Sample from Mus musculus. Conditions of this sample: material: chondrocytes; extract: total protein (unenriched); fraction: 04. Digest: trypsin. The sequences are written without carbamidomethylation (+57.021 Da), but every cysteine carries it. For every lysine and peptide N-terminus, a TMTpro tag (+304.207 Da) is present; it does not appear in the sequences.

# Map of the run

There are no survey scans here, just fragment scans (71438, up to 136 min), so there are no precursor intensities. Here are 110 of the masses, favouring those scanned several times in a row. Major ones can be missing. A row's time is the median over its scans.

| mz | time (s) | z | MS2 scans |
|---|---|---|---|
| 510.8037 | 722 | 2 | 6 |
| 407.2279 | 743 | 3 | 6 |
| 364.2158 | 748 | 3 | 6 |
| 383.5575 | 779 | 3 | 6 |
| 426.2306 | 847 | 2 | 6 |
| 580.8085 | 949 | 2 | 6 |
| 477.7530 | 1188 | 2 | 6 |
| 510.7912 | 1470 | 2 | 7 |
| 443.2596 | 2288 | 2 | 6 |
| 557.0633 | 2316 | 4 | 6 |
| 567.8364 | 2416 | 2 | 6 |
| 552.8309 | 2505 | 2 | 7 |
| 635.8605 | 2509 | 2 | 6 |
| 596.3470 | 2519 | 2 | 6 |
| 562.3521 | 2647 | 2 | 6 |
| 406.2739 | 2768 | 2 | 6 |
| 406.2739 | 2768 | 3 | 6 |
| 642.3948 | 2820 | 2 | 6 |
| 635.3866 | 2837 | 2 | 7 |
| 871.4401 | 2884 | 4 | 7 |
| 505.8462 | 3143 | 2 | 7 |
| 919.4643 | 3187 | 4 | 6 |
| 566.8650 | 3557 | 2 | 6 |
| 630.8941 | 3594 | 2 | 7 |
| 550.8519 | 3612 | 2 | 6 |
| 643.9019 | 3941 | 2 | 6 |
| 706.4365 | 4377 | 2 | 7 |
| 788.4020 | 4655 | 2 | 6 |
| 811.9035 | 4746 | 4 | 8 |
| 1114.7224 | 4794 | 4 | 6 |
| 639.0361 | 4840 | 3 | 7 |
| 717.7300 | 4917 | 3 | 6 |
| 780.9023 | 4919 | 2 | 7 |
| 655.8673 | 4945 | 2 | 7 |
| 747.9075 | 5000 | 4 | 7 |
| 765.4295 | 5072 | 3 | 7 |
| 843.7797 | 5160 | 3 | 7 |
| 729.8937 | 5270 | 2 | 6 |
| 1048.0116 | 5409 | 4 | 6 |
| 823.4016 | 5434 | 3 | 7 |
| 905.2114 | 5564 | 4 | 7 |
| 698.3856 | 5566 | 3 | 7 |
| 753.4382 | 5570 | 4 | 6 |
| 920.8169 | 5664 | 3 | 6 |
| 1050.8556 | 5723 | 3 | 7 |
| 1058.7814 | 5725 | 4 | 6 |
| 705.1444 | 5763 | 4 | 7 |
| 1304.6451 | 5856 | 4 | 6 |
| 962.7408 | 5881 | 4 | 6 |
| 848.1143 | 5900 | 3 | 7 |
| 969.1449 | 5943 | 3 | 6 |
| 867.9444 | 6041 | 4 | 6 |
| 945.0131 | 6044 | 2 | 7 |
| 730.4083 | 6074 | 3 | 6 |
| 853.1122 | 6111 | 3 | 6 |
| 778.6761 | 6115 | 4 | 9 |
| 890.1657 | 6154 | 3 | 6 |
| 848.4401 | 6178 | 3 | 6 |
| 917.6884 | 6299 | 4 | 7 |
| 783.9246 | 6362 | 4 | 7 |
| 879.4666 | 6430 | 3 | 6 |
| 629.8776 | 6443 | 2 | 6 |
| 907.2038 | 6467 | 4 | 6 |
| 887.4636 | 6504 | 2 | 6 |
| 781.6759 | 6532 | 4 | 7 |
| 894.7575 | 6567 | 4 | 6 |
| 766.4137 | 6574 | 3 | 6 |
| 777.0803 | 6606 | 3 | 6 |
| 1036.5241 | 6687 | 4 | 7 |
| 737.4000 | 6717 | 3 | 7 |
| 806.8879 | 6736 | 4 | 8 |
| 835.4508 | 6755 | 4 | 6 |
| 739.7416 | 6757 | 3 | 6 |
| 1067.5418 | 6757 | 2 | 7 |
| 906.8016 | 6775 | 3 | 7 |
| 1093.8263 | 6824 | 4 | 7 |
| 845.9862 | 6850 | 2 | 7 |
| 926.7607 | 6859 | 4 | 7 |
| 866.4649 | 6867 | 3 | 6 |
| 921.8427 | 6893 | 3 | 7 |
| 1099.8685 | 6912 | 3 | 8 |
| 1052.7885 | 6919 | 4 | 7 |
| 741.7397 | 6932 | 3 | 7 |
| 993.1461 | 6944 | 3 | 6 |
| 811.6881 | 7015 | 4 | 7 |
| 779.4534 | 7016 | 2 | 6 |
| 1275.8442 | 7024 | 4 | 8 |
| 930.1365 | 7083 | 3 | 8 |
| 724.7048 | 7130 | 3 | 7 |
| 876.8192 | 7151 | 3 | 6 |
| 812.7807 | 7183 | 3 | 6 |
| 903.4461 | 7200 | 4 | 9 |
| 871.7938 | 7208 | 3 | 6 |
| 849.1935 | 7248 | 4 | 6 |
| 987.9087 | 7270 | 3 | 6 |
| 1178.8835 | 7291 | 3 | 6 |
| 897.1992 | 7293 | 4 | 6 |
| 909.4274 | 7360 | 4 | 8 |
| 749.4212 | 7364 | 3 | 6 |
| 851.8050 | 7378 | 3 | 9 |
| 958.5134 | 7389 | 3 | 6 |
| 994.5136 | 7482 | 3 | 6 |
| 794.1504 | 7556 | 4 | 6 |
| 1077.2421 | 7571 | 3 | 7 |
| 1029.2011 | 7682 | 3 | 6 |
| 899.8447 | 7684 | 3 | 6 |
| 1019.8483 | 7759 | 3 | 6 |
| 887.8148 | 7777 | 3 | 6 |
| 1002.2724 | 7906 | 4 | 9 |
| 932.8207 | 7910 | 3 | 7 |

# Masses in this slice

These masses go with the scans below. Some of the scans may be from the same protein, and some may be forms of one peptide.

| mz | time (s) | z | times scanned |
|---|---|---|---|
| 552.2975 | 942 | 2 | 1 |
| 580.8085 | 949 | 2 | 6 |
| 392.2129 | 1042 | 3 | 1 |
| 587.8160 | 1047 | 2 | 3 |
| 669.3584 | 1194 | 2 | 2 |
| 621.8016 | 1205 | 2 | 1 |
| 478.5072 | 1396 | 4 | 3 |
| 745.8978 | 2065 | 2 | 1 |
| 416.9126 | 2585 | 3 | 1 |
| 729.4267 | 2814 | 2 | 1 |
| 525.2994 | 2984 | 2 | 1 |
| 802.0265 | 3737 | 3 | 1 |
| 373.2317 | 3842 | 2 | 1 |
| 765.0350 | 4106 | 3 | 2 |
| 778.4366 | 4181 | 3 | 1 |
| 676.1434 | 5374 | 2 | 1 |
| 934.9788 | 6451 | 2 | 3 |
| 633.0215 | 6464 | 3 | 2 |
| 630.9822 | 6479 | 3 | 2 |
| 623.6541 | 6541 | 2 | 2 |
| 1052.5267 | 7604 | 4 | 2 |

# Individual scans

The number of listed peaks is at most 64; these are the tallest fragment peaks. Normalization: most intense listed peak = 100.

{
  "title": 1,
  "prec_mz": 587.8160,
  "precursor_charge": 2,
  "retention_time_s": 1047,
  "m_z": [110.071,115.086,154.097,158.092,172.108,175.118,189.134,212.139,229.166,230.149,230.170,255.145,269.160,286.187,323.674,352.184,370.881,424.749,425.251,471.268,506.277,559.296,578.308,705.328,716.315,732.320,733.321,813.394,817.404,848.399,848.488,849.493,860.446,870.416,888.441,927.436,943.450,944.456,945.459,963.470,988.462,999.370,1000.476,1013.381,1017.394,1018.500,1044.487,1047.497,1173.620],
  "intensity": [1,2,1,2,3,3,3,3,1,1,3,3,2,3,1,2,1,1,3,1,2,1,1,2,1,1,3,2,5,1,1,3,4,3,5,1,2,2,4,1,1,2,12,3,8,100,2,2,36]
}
Peak assignments:
ion	m/z
y1	189.134
y2	286.187
y5	471.268
y11	813.394
y1-NH3	172.108
y2-NH3	269.160
Leading candidate: GGGGGGGGGAPR(me)
Reliability: weak
From: Serine/arginine-rich splicing factor 1 (Srsf1, Q6PDM2), if the peptide is right

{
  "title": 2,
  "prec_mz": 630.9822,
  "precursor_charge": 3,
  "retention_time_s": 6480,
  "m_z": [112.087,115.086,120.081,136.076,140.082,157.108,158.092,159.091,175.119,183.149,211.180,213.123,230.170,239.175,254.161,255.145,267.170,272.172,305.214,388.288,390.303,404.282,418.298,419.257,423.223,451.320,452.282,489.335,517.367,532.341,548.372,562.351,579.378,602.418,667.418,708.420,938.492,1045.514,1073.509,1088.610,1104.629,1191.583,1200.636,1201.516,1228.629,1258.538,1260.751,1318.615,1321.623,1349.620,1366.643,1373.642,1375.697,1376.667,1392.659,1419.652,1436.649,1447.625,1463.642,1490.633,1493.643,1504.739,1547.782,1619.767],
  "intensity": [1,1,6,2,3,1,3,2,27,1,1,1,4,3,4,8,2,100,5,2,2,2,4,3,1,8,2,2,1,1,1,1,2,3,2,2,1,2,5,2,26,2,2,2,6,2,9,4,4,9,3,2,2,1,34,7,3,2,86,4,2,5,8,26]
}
Peak assignments:
ion	m/z
y1	175.119
y2	272.172
b2	419.257
b9	1228.629
b10	1375.697
b11	1504.739
b12	1619.767
y1-H2O	157.108
y1-NH3	158.092
y2-H2O	254.161
y2-NH3	255.145
a9	1200.636
R-NH3 immonium	112.087
F immonium	120.081
tag ion	305.214
Leading candidate: GGPPFAFVEFEDPR + a sodium ion in place of a proton (+21.982 Da) (site open)
Reliability: weak
From: Serine/arginine-rich splicing factor 1 (Srsf1, Q6PDM2), if the peptide is right

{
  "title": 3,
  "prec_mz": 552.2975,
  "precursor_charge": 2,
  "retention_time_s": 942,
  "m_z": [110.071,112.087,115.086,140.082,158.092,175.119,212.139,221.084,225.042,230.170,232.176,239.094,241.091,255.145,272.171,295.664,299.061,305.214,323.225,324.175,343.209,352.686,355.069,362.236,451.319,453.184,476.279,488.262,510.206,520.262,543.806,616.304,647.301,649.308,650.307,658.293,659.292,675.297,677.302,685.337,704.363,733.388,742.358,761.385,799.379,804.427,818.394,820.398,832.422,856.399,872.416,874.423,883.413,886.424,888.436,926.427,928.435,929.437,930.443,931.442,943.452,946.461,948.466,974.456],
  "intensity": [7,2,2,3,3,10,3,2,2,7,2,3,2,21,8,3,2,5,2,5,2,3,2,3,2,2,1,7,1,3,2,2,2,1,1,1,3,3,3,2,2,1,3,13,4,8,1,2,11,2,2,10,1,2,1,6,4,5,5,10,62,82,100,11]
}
Peak assignments:
ion	m/z
y1	175.119
y2	272.171
y3	343.209
y9	685.337
y10	742.358
b1	362.236
b3	476.279
b7	704.363
b8	761.385
b9	832.422
y1-NH3	158.092
y2-NH3	255.145
a8	733.388
a9	804.427
R-NH3 immonium	112.087
tag ion	305.214
Leading candidate: GGGGGGGGAPR
Reliability: very strong
From: Serine/arginine-rich splicing factor 1 (Srsf1, Q6PDM2)

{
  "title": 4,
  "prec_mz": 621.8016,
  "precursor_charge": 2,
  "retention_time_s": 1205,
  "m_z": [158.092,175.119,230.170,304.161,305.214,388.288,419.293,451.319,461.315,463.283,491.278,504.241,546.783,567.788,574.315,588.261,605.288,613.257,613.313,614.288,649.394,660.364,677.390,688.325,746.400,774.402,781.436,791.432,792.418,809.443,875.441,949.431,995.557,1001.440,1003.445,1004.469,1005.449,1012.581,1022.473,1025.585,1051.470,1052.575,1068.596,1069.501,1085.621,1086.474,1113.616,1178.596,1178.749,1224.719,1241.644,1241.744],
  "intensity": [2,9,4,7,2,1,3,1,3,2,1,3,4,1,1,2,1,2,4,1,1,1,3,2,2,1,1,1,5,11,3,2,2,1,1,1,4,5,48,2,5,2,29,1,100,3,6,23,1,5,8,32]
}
Peak assignments:
ion	m/z
y1	175.119
y2	304.161
y4	504.241
y5	605.288
b2	491.278
y1-NH3	158.092
y5-NH3	588.261
y6-CH4SO	688.325
b3-CH4SO	574.315
b5-CH4SO	746.400
b6-CH4SO	875.441
a2	463.283
tag ion	305.214
Leading candidate: GEM(ox)TAEER
Reliability: strong
From: Probable ATP-dependent RNA helicase DDX27 (Ddx27, Q921N6)

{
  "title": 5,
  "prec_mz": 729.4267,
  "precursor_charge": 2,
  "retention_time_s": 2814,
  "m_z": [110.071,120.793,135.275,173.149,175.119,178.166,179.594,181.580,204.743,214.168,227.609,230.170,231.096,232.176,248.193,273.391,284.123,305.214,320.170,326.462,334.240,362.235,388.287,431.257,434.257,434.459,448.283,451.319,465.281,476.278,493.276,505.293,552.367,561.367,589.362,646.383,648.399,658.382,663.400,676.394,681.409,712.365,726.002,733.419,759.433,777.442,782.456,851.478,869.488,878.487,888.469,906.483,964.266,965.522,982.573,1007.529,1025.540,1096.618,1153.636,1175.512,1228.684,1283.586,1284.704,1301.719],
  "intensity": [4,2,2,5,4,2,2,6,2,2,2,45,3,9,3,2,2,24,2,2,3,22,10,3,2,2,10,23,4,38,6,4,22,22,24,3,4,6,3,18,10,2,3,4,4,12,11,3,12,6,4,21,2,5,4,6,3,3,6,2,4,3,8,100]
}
Peak assignments:
ion	m/z
y1	451.319
y2	552.367
y3	681.409
y4	782.456
y5	869.488
y6	982.573
y7	1096.618
b1	362.235
b2	476.278
b3	589.362
b4	676.394
b5	777.442
b6	906.483
b7	1007.529
y3-H2O	663.400
y5-H2O	851.478
b4-H2O	658.382
b5-H2O	759.433
b6-H2O	888.469
a1	334.240
a2	448.283
a3	561.367
a4	648.399
a6	878.487
int TE	231.096
tag ion	305.214
Leading candidate: GNLSTETK
Reliability: very strong
From: DNA mismatch repair protein Msh6 (Msh6, P54276)

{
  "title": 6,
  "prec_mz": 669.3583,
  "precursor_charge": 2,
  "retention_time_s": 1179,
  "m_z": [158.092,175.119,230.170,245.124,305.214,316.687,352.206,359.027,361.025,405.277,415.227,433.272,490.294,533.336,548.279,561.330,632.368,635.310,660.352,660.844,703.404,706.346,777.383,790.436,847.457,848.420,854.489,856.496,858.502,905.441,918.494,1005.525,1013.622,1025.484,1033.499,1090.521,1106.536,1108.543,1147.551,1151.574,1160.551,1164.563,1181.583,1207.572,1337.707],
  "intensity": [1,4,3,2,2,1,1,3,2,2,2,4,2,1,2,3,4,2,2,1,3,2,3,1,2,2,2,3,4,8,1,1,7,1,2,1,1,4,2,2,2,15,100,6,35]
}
Peak assignments:
ion	m/z
y1	175.119
y6	548.279
y7	635.310
y8	706.346
y9	777.383
y10	848.420
y11	905.441
b1	433.272
b2	490.294
b3	561.330
b4	632.368
b5	703.404
b6	790.436
b7	847.457
b8	918.494
b9	1005.525
y1-NH3	158.092
y2-NH3	245.124
a1	405.277
a3	533.336
parent-H2O++	660.352
parent-NH3++	660.844
parent	1337.707
tag ion	305.214
Leading candidate: QGAAASGASASR
Reliability: very strong
From: DNA mismatch repair protein Msh6 (Msh6, P54276)

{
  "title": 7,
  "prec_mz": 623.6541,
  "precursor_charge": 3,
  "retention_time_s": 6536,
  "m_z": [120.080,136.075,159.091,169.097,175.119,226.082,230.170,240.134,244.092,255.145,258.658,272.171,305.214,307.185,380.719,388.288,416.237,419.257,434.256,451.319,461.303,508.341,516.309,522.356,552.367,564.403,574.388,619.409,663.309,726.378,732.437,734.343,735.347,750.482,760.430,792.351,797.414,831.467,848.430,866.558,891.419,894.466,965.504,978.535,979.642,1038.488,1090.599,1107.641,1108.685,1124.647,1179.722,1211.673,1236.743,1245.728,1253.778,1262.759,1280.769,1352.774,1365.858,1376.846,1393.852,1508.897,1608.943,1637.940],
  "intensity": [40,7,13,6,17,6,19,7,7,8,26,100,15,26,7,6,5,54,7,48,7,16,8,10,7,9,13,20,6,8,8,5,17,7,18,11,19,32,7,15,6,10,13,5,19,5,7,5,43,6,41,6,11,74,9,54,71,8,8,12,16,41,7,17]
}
Peak assignments:
ion	m/z
y1	175.119
y2	272.171
y5	663.309
y6	792.351
y7	891.419
y8	1038.488
b2	419.257
b3	516.309
b5	760.430
b6	831.467
b7	978.535
y2-NH3	255.145
a5	732.437
F immonium	120.080
tag ion	305.214
Leading candidate: GGPPFAFVEFEDPR
Reliability: very strong
From: Serine/arginine-rich splicing factor 1 (Srsf1, Q6PDM2)

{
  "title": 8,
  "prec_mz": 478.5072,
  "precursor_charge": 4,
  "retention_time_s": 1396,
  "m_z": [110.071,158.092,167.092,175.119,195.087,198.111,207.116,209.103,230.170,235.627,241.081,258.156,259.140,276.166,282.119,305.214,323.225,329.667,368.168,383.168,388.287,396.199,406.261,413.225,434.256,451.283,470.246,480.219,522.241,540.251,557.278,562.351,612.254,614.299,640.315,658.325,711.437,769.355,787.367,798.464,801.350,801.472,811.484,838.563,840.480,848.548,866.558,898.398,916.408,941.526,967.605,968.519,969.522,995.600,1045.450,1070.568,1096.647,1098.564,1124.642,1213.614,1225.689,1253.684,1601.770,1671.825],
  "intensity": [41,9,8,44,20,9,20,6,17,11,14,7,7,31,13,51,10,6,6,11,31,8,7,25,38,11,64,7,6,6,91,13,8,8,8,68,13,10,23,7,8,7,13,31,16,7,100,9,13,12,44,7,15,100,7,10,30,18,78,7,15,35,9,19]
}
Peak assignments:
ion	m/z
y1	175.119
y2	276.166
y3	413.225
y3++	207.116
y4	470.246
y4++	235.627
y5	557.278
y6	658.325
y6++	329.667
y7	787.367
y8	916.408
y9	1045.450
b1	434.256
b2	866.558
b3	995.600
b4	1124.642
b5	1253.684
y1-NH3	158.092
y2-H2O	258.156
y2-NH3	259.140
y3-NH3	396.199
y3-H2O++	198.111
y5-NH3	540.251
y6-H2O	640.315
y7-H2O	769.355
y8-H2O	898.398
b2-H2O	848.548
a1	406.261
a2	838.563
a3	967.605
a4	1096.647
a5	1225.689
int GH-CO	167.092
int GH	195.087
int SGH	282.119
int TSGH	383.168
int KE	562.351
H immonium	110.071
tag ion	305.214
Leading candidate: EKEEETSGHTR
Reliability: very strong
From: DNA mismatch repair protein Msh6 (Msh6, P54276)

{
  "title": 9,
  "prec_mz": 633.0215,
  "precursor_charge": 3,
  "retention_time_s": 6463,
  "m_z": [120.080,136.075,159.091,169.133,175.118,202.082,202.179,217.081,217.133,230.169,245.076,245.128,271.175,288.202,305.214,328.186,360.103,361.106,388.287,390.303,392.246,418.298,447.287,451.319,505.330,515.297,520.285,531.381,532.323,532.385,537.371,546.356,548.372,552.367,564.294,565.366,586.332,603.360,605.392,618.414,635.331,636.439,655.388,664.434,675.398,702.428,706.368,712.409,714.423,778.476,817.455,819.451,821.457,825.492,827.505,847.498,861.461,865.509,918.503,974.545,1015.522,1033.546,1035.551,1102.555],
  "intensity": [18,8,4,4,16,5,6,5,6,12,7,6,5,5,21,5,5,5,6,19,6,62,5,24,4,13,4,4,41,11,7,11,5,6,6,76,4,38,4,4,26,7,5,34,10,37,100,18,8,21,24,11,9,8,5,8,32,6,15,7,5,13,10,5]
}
Peak assignments:
ion	m/z
y1	175.118
y2	288.202
y4	532.323
y5	603.360
y6	702.428
y7	817.455
y8	918.503
b1	418.298
b2	565.366
b3	664.434
b4	778.476
b5	865.509
y2-NH3	271.175
y4-NH3	515.297
y5-NH3	586.332
y9-NH3	1015.522
y10-NH3	1102.555
b5-H2O	847.498
a1	390.303
a2	537.371
a3	636.439
int NS	202.082
int TD	217.081
int PF-CO	217.133
int PF	245.128
F immonium	120.080
tag ion	305.214
Leading candidate: IFVNSNTDVAPFLR
Reliability: very strong
From: Probable ATP-dependent RNA helicase DDX27 (Ddx27, Q921N6)

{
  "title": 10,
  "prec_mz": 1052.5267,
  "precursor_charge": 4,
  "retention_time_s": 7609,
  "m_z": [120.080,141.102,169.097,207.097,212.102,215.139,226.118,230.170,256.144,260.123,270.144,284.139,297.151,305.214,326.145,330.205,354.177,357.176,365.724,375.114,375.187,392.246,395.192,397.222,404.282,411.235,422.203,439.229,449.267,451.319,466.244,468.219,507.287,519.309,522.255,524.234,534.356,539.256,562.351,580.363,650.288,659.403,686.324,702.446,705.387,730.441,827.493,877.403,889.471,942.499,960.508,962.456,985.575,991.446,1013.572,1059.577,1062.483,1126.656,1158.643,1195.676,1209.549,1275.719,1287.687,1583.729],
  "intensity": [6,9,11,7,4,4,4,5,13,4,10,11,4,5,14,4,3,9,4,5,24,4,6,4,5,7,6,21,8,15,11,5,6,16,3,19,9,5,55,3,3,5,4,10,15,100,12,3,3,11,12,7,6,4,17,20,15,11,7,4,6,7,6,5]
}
Peak assignments:
ion	m/z
y2	207.097
y4	375.187
y5	522.255
y16	1583.729
b1	392.246
b2	449.267
b3	562.351
b4	659.403
b5	730.441
b6	827.493
b7	1013.572
b8	1126.656
y3-H2O	260.123
y4-H2O	357.176
b9-H2O	1195.676
a3	534.356
a5	702.446
a7	985.575
int PA-CO	141.102
int PA	169.097
int PGG	212.102
int PQ	226.118
int PW-CO	256.144
int PAT	270.144
int PW	284.139
int PGGN	326.145
int PQGA	354.177
int SGDD	375.114
int PPEA	395.192
int PWL	397.222
int PGGNL	439.229
int PQGAN	468.219
int PPEAE	524.234
int PQGANA	539.256
F immonium	120.080
tag ion	305.214
Leading candidate: SGLPAPWLSLSGDDSGDLLPGGNLPPEAEPQGANAFPATS
Reliability: strong
From: IgG receptor FcRn large subunit p51 (Fcgrt, Q61559)

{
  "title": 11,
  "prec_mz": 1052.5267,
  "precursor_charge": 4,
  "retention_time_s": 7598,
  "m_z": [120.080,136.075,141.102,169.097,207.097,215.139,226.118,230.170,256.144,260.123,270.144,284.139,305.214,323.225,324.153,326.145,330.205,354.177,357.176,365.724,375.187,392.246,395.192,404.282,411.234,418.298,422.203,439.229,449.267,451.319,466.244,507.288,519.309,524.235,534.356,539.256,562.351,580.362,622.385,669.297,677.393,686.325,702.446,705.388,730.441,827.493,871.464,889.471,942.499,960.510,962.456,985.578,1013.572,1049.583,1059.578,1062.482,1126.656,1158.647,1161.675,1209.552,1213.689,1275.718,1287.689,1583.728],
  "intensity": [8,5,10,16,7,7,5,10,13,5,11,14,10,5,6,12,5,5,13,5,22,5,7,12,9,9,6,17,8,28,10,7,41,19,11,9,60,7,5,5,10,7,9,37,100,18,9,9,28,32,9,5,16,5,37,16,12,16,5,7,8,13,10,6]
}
Same precursor as scan 10 and at about the same time. Shared peaks include that scan's b3, b5, b6, b7, b8, y2, y4 and y16.
Peak assignments:
ion	m/z
y2	207.097
y4	375.187
y16	1583.728
b1	392.246
b2	449.267
b3	562.351
b5	730.441
b6	827.493
b7	1013.572
b8	1126.656
b9	1213.689
y3-H2O	260.123
y4-H2O	357.176
a3	534.356
a5	702.446
a7	985.578
int PAT	270.144
int PPE	324.153
int PGGN	326.145
int PQGA	354.177
int PPEA	395.192
int PGGNL	439.229
int PPEAE	524.235
int PQGANA	539.256
F immonium	120.080
tag ion	305.214
Leading candidate: SGLPAPWLSLSGDDSGDLLPGGNLPPEAEPQGANAFPATS
Reliability: strong
From: IgG receptor FcRn large subunit p51 (Fcgrt, Q61559)

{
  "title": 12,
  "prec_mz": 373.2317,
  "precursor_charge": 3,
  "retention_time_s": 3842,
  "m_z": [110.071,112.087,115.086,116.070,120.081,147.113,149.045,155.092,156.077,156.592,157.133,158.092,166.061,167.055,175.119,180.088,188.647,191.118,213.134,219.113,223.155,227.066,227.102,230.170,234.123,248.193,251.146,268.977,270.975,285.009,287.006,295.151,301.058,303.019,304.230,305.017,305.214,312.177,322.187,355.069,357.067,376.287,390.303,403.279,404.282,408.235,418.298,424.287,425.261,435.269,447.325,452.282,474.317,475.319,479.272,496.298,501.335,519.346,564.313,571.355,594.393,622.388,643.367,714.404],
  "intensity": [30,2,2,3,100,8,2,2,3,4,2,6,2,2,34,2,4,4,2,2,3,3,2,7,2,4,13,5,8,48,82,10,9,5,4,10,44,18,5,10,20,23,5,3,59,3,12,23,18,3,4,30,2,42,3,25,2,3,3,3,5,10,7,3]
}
Peak assignments:
ion	m/z
y1	175.119
y2	312.177
y2++	156.592
y3	425.261
y3++	213.134
y4	496.298
y5	643.367
y5++	322.187
y6	714.404
b1	404.282
b2	475.319
b3	622.388
y1-NH3	158.092
y2-NH3	295.151
y3-NH3	408.235
y4-NH3	479.272
a1	376.287
a2	447.325
a3	594.393
int AF-CO	191.118
int AF	219.113
H immonium	110.071
R-NH3 immonium	112.087
F immonium	120.081
tag ion	305.214
Leading candidate: VAFALHR
Reliability: very strong
From: WASH complex subunit 5 (Washc5, Q8C2E7)

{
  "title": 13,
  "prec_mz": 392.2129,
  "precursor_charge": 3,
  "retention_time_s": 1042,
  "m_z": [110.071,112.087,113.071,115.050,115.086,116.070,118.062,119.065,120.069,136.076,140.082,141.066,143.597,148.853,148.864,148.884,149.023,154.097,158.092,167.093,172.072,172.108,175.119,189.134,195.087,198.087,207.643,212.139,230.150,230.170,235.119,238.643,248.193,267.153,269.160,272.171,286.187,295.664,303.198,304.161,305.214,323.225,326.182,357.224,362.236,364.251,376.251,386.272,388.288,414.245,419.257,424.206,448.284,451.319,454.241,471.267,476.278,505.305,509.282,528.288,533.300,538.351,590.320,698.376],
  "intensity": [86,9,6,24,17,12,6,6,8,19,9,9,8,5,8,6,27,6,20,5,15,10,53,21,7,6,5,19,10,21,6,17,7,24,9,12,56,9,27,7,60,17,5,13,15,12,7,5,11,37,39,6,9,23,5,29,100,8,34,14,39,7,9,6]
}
Relative to scan 3, this peptide measures about 71.04 Da heavier. The peaks in common include scan 3's b1 and b3. Shifted by that mass: scan 3's y3 to 414.245 (y4 here).
Peak assignments:
ion	m/z
y1	189.134
y2	286.187
y2++	143.597
y3	357.224
y4	414.245
y5	471.267
y6	528.288
b1	362.236
b2	419.257
b3	476.278
b4	533.300
b5	590.320
y1-NH3	172.108
y2-NH3	269.160
y5-NH3	454.241
a3	448.284
a4	505.305
int GGG	172.072
tag ion	305.214
Leading candidate: GGGGGGGGGAPR(me)
Reliability: strong
From: Serine/arginine-rich splicing factor 1 (Srsf1, Q6PDM2)

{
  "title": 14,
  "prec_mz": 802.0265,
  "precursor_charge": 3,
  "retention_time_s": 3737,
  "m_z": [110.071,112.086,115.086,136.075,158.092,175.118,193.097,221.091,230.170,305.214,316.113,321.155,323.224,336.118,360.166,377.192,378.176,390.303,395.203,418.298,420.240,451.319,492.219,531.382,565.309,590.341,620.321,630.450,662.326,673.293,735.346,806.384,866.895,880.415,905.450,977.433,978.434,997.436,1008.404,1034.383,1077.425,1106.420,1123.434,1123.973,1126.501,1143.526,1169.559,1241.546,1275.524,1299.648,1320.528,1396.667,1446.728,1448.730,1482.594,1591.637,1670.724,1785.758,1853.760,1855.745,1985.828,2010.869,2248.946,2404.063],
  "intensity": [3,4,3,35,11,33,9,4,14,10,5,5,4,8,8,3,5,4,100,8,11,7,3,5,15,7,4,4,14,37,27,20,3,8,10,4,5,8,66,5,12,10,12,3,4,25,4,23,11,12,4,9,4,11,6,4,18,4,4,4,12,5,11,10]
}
Peak assignments:
ion	m/z
y1	175.118
y3	395.203
y5	673.293
y8	1008.404
y9	1123.434
b1	420.240
b3	620.321
b4	735.346
b5	806.384
b6	905.450
b10	1396.667
y1-NH3	158.092
y2-NH3	321.155
y3-H2O	377.192
y3-NH3	378.176
y4-H2O	492.219
y12-NH3	1482.594
parent	2404.063
int YG-CO	193.097
int YG	221.091
int AED	316.113
int DGY	336.118
R-NH3 immonium	112.086
Y immonium	136.075
tag ion	305.214
Leading candidate: DAEDAVYGRDGYDYDGYR
Reliability: very strong
From: Serine/arginine-rich splicing factor 1 (Srsf1, Q6PDM2)

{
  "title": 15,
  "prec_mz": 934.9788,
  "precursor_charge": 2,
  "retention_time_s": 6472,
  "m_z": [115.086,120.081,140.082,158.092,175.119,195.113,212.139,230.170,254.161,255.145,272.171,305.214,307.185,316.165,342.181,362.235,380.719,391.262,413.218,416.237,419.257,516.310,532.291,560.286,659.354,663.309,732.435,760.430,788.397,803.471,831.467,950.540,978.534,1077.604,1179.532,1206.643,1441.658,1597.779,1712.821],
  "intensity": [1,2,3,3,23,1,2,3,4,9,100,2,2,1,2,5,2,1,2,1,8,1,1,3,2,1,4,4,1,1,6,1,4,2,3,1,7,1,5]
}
The same neutral mass as scan 7, in a different charge state. Shared peaks include scan 7's b2, b3, b5, b6, b7, y1, y2 and y5.
Peak assignments:
ion	m/z
y1	175.119
y2	272.171
y5	663.309
b1	362.235
b2	419.257
b3	516.310
b5	760.430
b6	831.467
b7	978.534
b8	1077.604
b9	1206.643
b12	1597.779
y1-NH3	158.092
y2-H2O	254.161
y2-NH3	255.145
a2	391.262
a5	732.435
a6	803.471
a7	950.540
int PP	195.113
int PFA	316.165
int PPF	342.181
int PPFA	413.218
int PPFAF	560.286
int PPFAFV	659.354
F immonium	120.081
tag ion	305.214
Leading candidate: GGPPFAFVEFEDPR
Reliability: very strong
From: Serine/arginine-rich splicing factor 1 (Srsf1, Q6PDM2)

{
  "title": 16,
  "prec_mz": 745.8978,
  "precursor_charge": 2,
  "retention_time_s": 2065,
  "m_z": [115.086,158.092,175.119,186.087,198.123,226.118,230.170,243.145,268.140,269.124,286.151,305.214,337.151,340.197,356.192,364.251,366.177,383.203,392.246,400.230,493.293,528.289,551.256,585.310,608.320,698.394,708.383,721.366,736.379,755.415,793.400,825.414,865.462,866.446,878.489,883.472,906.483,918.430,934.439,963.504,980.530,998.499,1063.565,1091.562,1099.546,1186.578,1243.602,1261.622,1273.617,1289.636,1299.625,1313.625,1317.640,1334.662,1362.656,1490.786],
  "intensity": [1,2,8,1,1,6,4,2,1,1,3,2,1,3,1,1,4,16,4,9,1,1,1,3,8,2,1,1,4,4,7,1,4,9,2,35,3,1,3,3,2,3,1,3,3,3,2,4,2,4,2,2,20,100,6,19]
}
Peak assignments:
ion	m/z
y1	175.119
y3	400.230
y4	528.289
y5	585.310
y6	698.394
y7	755.415
y8	883.472
y9	998.499
y10	1099.546
b1	392.246
b2	493.293
b3	608.320
b4	736.379
b5	793.400
b6	906.483
b7	963.504
b8	1091.562
y1-NH3	158.092
y2-NH3	286.151
y3-NH3	383.203
y8-NH3	866.446
a1	364.251
a4	708.383
a6	878.489
a8	1063.565
parent	1490.786
int QGLG	356.192
tag ion	305.214
Leading candidate: STDQGLGQPQR
Reliability: very strong
From: Transforming growth factor beta receptor type 3 (Tgfbr3, O88393)

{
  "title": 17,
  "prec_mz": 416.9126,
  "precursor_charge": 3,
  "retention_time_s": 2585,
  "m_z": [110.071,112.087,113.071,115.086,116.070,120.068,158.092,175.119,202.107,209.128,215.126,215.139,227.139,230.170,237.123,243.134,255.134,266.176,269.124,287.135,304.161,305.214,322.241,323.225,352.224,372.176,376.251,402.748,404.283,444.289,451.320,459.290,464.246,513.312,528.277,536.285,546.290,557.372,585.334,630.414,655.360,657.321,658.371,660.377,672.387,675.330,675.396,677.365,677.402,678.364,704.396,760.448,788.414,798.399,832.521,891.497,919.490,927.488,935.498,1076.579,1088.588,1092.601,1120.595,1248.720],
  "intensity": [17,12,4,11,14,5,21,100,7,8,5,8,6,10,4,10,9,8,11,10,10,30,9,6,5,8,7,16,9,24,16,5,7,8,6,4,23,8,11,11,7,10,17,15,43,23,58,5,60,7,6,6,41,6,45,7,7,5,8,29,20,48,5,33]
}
Peak assignments:
ion	m/z
y1	175.119
y2	304.161
y3++	209.128
y4	546.290
y5	675.330
y6	788.414
b3++	352.224
y1-NH3	158.092
y2-NH3	287.135
y4-H2O	528.277
y5-H2O	657.321
b2-NH3	557.372
parent	1248.720
int IEE	372.176
R-NH3 immonium	112.087
tag ion	305.214
Leading candidate: RIEELER
Reliability: weak
Runners-up: RLEELER (very weak); RLEEIER (very weak)
From: IQ motif and Sec7 domain 1 (Iqsec1, A0A1D5RM83) (or a close relative)

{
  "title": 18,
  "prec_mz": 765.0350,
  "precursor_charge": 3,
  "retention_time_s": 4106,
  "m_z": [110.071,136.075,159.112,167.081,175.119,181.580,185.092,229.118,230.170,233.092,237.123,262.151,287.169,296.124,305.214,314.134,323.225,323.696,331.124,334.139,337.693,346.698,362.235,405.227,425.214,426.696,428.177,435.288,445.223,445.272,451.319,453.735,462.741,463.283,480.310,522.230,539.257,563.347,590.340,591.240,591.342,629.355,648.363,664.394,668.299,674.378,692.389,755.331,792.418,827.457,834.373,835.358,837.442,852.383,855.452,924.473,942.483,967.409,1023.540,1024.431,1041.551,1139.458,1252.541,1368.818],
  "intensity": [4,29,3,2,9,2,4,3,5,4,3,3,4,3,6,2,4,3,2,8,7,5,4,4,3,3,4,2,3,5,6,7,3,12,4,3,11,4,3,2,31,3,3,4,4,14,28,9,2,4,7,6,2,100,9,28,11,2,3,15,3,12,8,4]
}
Peak assignments:
ion	m/z
y1	175.119
y2	262.151
y3	425.214
y4	539.257
y5	668.299
y6	755.331
y7	852.383
y7++	426.696
y8	967.409
y9	1024.431
y10	1139.458
y11	1252.541
b1	362.235
b2	463.283
b3	591.342
b4	692.389
b5	855.452
b6	942.483
b7	1041.551
y4-NH3	522.230
y7-H2O	834.373
y7-NH3	835.358
b2-H2O	445.272
b4-H2O	674.378
b5-H2O	837.442
b6-H2O	924.473
b7-H2O	1023.540
a2	435.288
a3	563.347
a4	664.394
a5	827.457
int PS-H2O	167.081
int PS	185.092
int LD	229.118
int PSE-H2O	296.124
int PSE	314.134
int SEN	331.124
int PSEN	428.177
int PSENY	591.240
Y immonium	136.075
tag ion	305.214
Leading candidate: GTQTYSVLDGDPSENYSR
Reliability: very strong
From: DNA mismatch repair protein Msh6 (Msh6, P54276)

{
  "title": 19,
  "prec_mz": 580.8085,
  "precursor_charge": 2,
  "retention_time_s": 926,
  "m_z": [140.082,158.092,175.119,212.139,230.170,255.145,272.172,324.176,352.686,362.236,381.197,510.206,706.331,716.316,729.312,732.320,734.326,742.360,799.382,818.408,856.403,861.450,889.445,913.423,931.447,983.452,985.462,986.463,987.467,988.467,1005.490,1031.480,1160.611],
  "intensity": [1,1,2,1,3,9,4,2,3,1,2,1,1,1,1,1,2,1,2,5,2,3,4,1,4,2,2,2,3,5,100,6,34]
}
Compared with scan 13, this peptide measures about 14.01 Da lighter. The peaks in common include scan 13's b1. Moved by the same mass: scan 13's y1 to 175.119, y2 to 272.172.
Peak assignments:
ion	m/z
y1	175.119
y2	272.172
y10	742.360
y11	799.382
b1	362.236
b9	818.408
b10	889.445
y1-NH3	158.092
y2-NH3	255.145
a10	861.450
parent	1160.611
Leading candidate: GGGGGGGGGAPR
Reliability: strong
From: Serine/arginine-rich splicing factor 1 (Srsf1, Q6PDM2)

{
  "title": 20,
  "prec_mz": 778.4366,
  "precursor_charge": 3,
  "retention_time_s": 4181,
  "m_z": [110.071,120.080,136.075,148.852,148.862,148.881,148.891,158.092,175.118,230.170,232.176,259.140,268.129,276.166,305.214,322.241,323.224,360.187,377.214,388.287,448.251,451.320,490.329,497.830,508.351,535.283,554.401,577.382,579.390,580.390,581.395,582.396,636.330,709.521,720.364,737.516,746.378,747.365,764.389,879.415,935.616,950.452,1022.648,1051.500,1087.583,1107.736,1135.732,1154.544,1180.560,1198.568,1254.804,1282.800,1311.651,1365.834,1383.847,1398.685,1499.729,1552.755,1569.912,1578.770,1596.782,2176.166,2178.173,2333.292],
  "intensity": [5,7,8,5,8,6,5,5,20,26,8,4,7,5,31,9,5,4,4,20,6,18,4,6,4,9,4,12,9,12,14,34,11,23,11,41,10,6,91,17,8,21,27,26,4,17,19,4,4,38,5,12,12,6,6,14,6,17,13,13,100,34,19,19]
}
Peak assignments:
ion	m/z
y1	175.118
y2	276.166
y3	377.214
y4	448.251
y5	535.283
y6	636.330
y7	764.389
y8	879.415
y9	950.452
y10	1051.500
y11	1198.568
y12	1311.651
y13	1398.685
y14	1499.729
y15	1596.782
b1	737.516
b3	935.616
b4	1022.648
b5	1135.732
b6	1282.800
b7	1383.847
b9	1569.912
y1-NH3	158.092
y2-NH3	259.140
y3-NH3	360.187
y7-H2O	746.378
y7-NH3	747.365
y11-H2O	1180.560
y15-H2O	1578.770
b7-H2O	1365.834
a1	709.521
a5	1107.736
a6	1254.804
parent	2333.292
F immonium	120.080
tag ion	305.214
Leading candidate: KPTSIFTADQTSATTR
Reliability: very strong
From: FXYD domain-containing ion transport regulator 5 (Fxyd5, P97808)

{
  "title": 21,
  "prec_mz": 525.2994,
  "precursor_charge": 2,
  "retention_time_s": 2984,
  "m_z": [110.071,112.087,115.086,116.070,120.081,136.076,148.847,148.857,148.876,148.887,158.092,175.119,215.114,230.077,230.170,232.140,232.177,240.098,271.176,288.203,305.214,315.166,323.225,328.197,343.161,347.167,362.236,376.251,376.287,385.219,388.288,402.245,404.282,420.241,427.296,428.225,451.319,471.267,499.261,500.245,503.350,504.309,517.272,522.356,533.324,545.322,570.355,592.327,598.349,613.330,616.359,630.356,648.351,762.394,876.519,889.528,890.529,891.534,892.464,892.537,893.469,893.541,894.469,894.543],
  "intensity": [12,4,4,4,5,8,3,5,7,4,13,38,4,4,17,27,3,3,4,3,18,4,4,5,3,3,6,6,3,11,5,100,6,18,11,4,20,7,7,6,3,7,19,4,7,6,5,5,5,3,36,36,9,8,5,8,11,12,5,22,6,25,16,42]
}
Peak assignments:
ion	m/z
y1	175.119
y2	288.203
y4	402.245
y5	517.272
y6	630.356
b1	420.241
b2	533.324
b3	648.351
b5	762.394
y1-NH3	158.092
y2-NH3	271.176
y3-NH3	328.197
y4-NH3	385.219
y5-NH3	500.245
y6-NH3	613.330
int N(deam)GG	230.077
int LN(deam)GG	343.161
R-NH3 immonium	112.087
tag ion	305.214
Leading candidate: DLN(deam)GGLR
Reliability: very strong
From: DNA mismatch repair protein Msh6 (Msh6, P54276)

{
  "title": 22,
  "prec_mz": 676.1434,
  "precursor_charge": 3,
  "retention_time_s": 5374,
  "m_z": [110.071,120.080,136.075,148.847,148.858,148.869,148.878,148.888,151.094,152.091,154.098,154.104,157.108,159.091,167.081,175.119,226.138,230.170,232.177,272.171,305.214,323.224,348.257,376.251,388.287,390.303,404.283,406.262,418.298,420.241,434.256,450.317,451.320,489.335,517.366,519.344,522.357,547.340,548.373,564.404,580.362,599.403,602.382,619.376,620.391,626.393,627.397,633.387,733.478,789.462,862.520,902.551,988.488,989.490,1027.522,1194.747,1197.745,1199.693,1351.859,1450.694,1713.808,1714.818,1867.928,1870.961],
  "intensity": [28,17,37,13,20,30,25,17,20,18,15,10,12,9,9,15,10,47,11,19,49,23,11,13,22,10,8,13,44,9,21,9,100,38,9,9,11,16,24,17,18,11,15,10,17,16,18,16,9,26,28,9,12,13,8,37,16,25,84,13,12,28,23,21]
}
Peak assignments: none
Leading candidate: no reliable match

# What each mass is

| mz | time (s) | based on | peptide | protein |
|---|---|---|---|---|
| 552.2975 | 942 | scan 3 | GGGGGGGGAPR | Srsf1 |
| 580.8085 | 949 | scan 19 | GGGGGGGGGAPR | Srsf1 |
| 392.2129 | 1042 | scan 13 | GGGGGGGGGAPR(me) | Srsf1 |
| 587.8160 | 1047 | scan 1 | GGGGGGGGGAPR(me) (only a guess) | Srsf1, if the peptide is right |
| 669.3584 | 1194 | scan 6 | QGAAASGASASR | Msh6 |
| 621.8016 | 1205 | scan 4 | GEM(ox)TAEER | Ddx27 |
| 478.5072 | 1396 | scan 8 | EKEEETSGHTR | Msh6 |
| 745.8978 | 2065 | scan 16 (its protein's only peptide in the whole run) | STDQGLGQPQR | Tgfbr3 (rests on one peptide) |
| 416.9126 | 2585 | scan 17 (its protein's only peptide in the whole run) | RIEELER (I or L uncertain) | Iqsec1 (or a close relative) (rests on one peptide) |
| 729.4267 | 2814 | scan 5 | GNLSTETK | Msh6 |
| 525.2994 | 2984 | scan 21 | DLN(deam)GGLR | Msh6 |
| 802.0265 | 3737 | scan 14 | DAEDAVYGRDGYDYDGYR | Srsf1 |
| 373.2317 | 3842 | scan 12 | VAFALHR | Washc5 |
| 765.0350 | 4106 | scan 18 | GTQTYSVLDGDPSENYSR | Msh6 |
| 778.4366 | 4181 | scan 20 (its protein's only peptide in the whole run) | KPTSIFTADQTSATTR | Fxyd5 (rests on one peptide) |
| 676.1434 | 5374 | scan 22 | unknown | - |
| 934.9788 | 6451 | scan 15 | GGPPFAFVEFEDPR | Srsf1 |
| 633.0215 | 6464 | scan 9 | IFVNSNTDVAPFLR | Ddx27 |
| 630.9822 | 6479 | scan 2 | GGPPFAFVEFEDPR and a sodium ion in place of a proton (+21.982 Da), position not fixed by the fragments (only a guess) | Srsf1, if the peptide is right |
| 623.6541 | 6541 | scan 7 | GGPPFAFVEFEDPR | Srsf1 |
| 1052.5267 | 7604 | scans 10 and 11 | SGLPAPWLSLSGDDSGDLLPGGNLPPEAEPQGANAFPATS | Fcgrt |

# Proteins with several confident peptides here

- Scans 3, 7, 13, 14, 15 and 19: 4 peptides of Serine/arginine-rich splicing factor 1 (Srsf1, Q6PDM2). These scans cover residues 52-83 and 98-109 of its 248 residues. Scans 1 and 2 may belong here too.
- Scans 4 and 9: 2 peptides of Probable ATP-dependent RNA helicase DDX27 (Ddx27, Q921N6). These scans cover residues 389-402 and 658-665 of its 760 residues.
- Scans 5, 6, 8, 18 and 21: 5 peptides of DNA mismatch repair protein Msh6 (Msh6, P54276). These scans cover residues 30-41, 68-74, 519-536, 543-553 and 598-605 of its 1358 residues.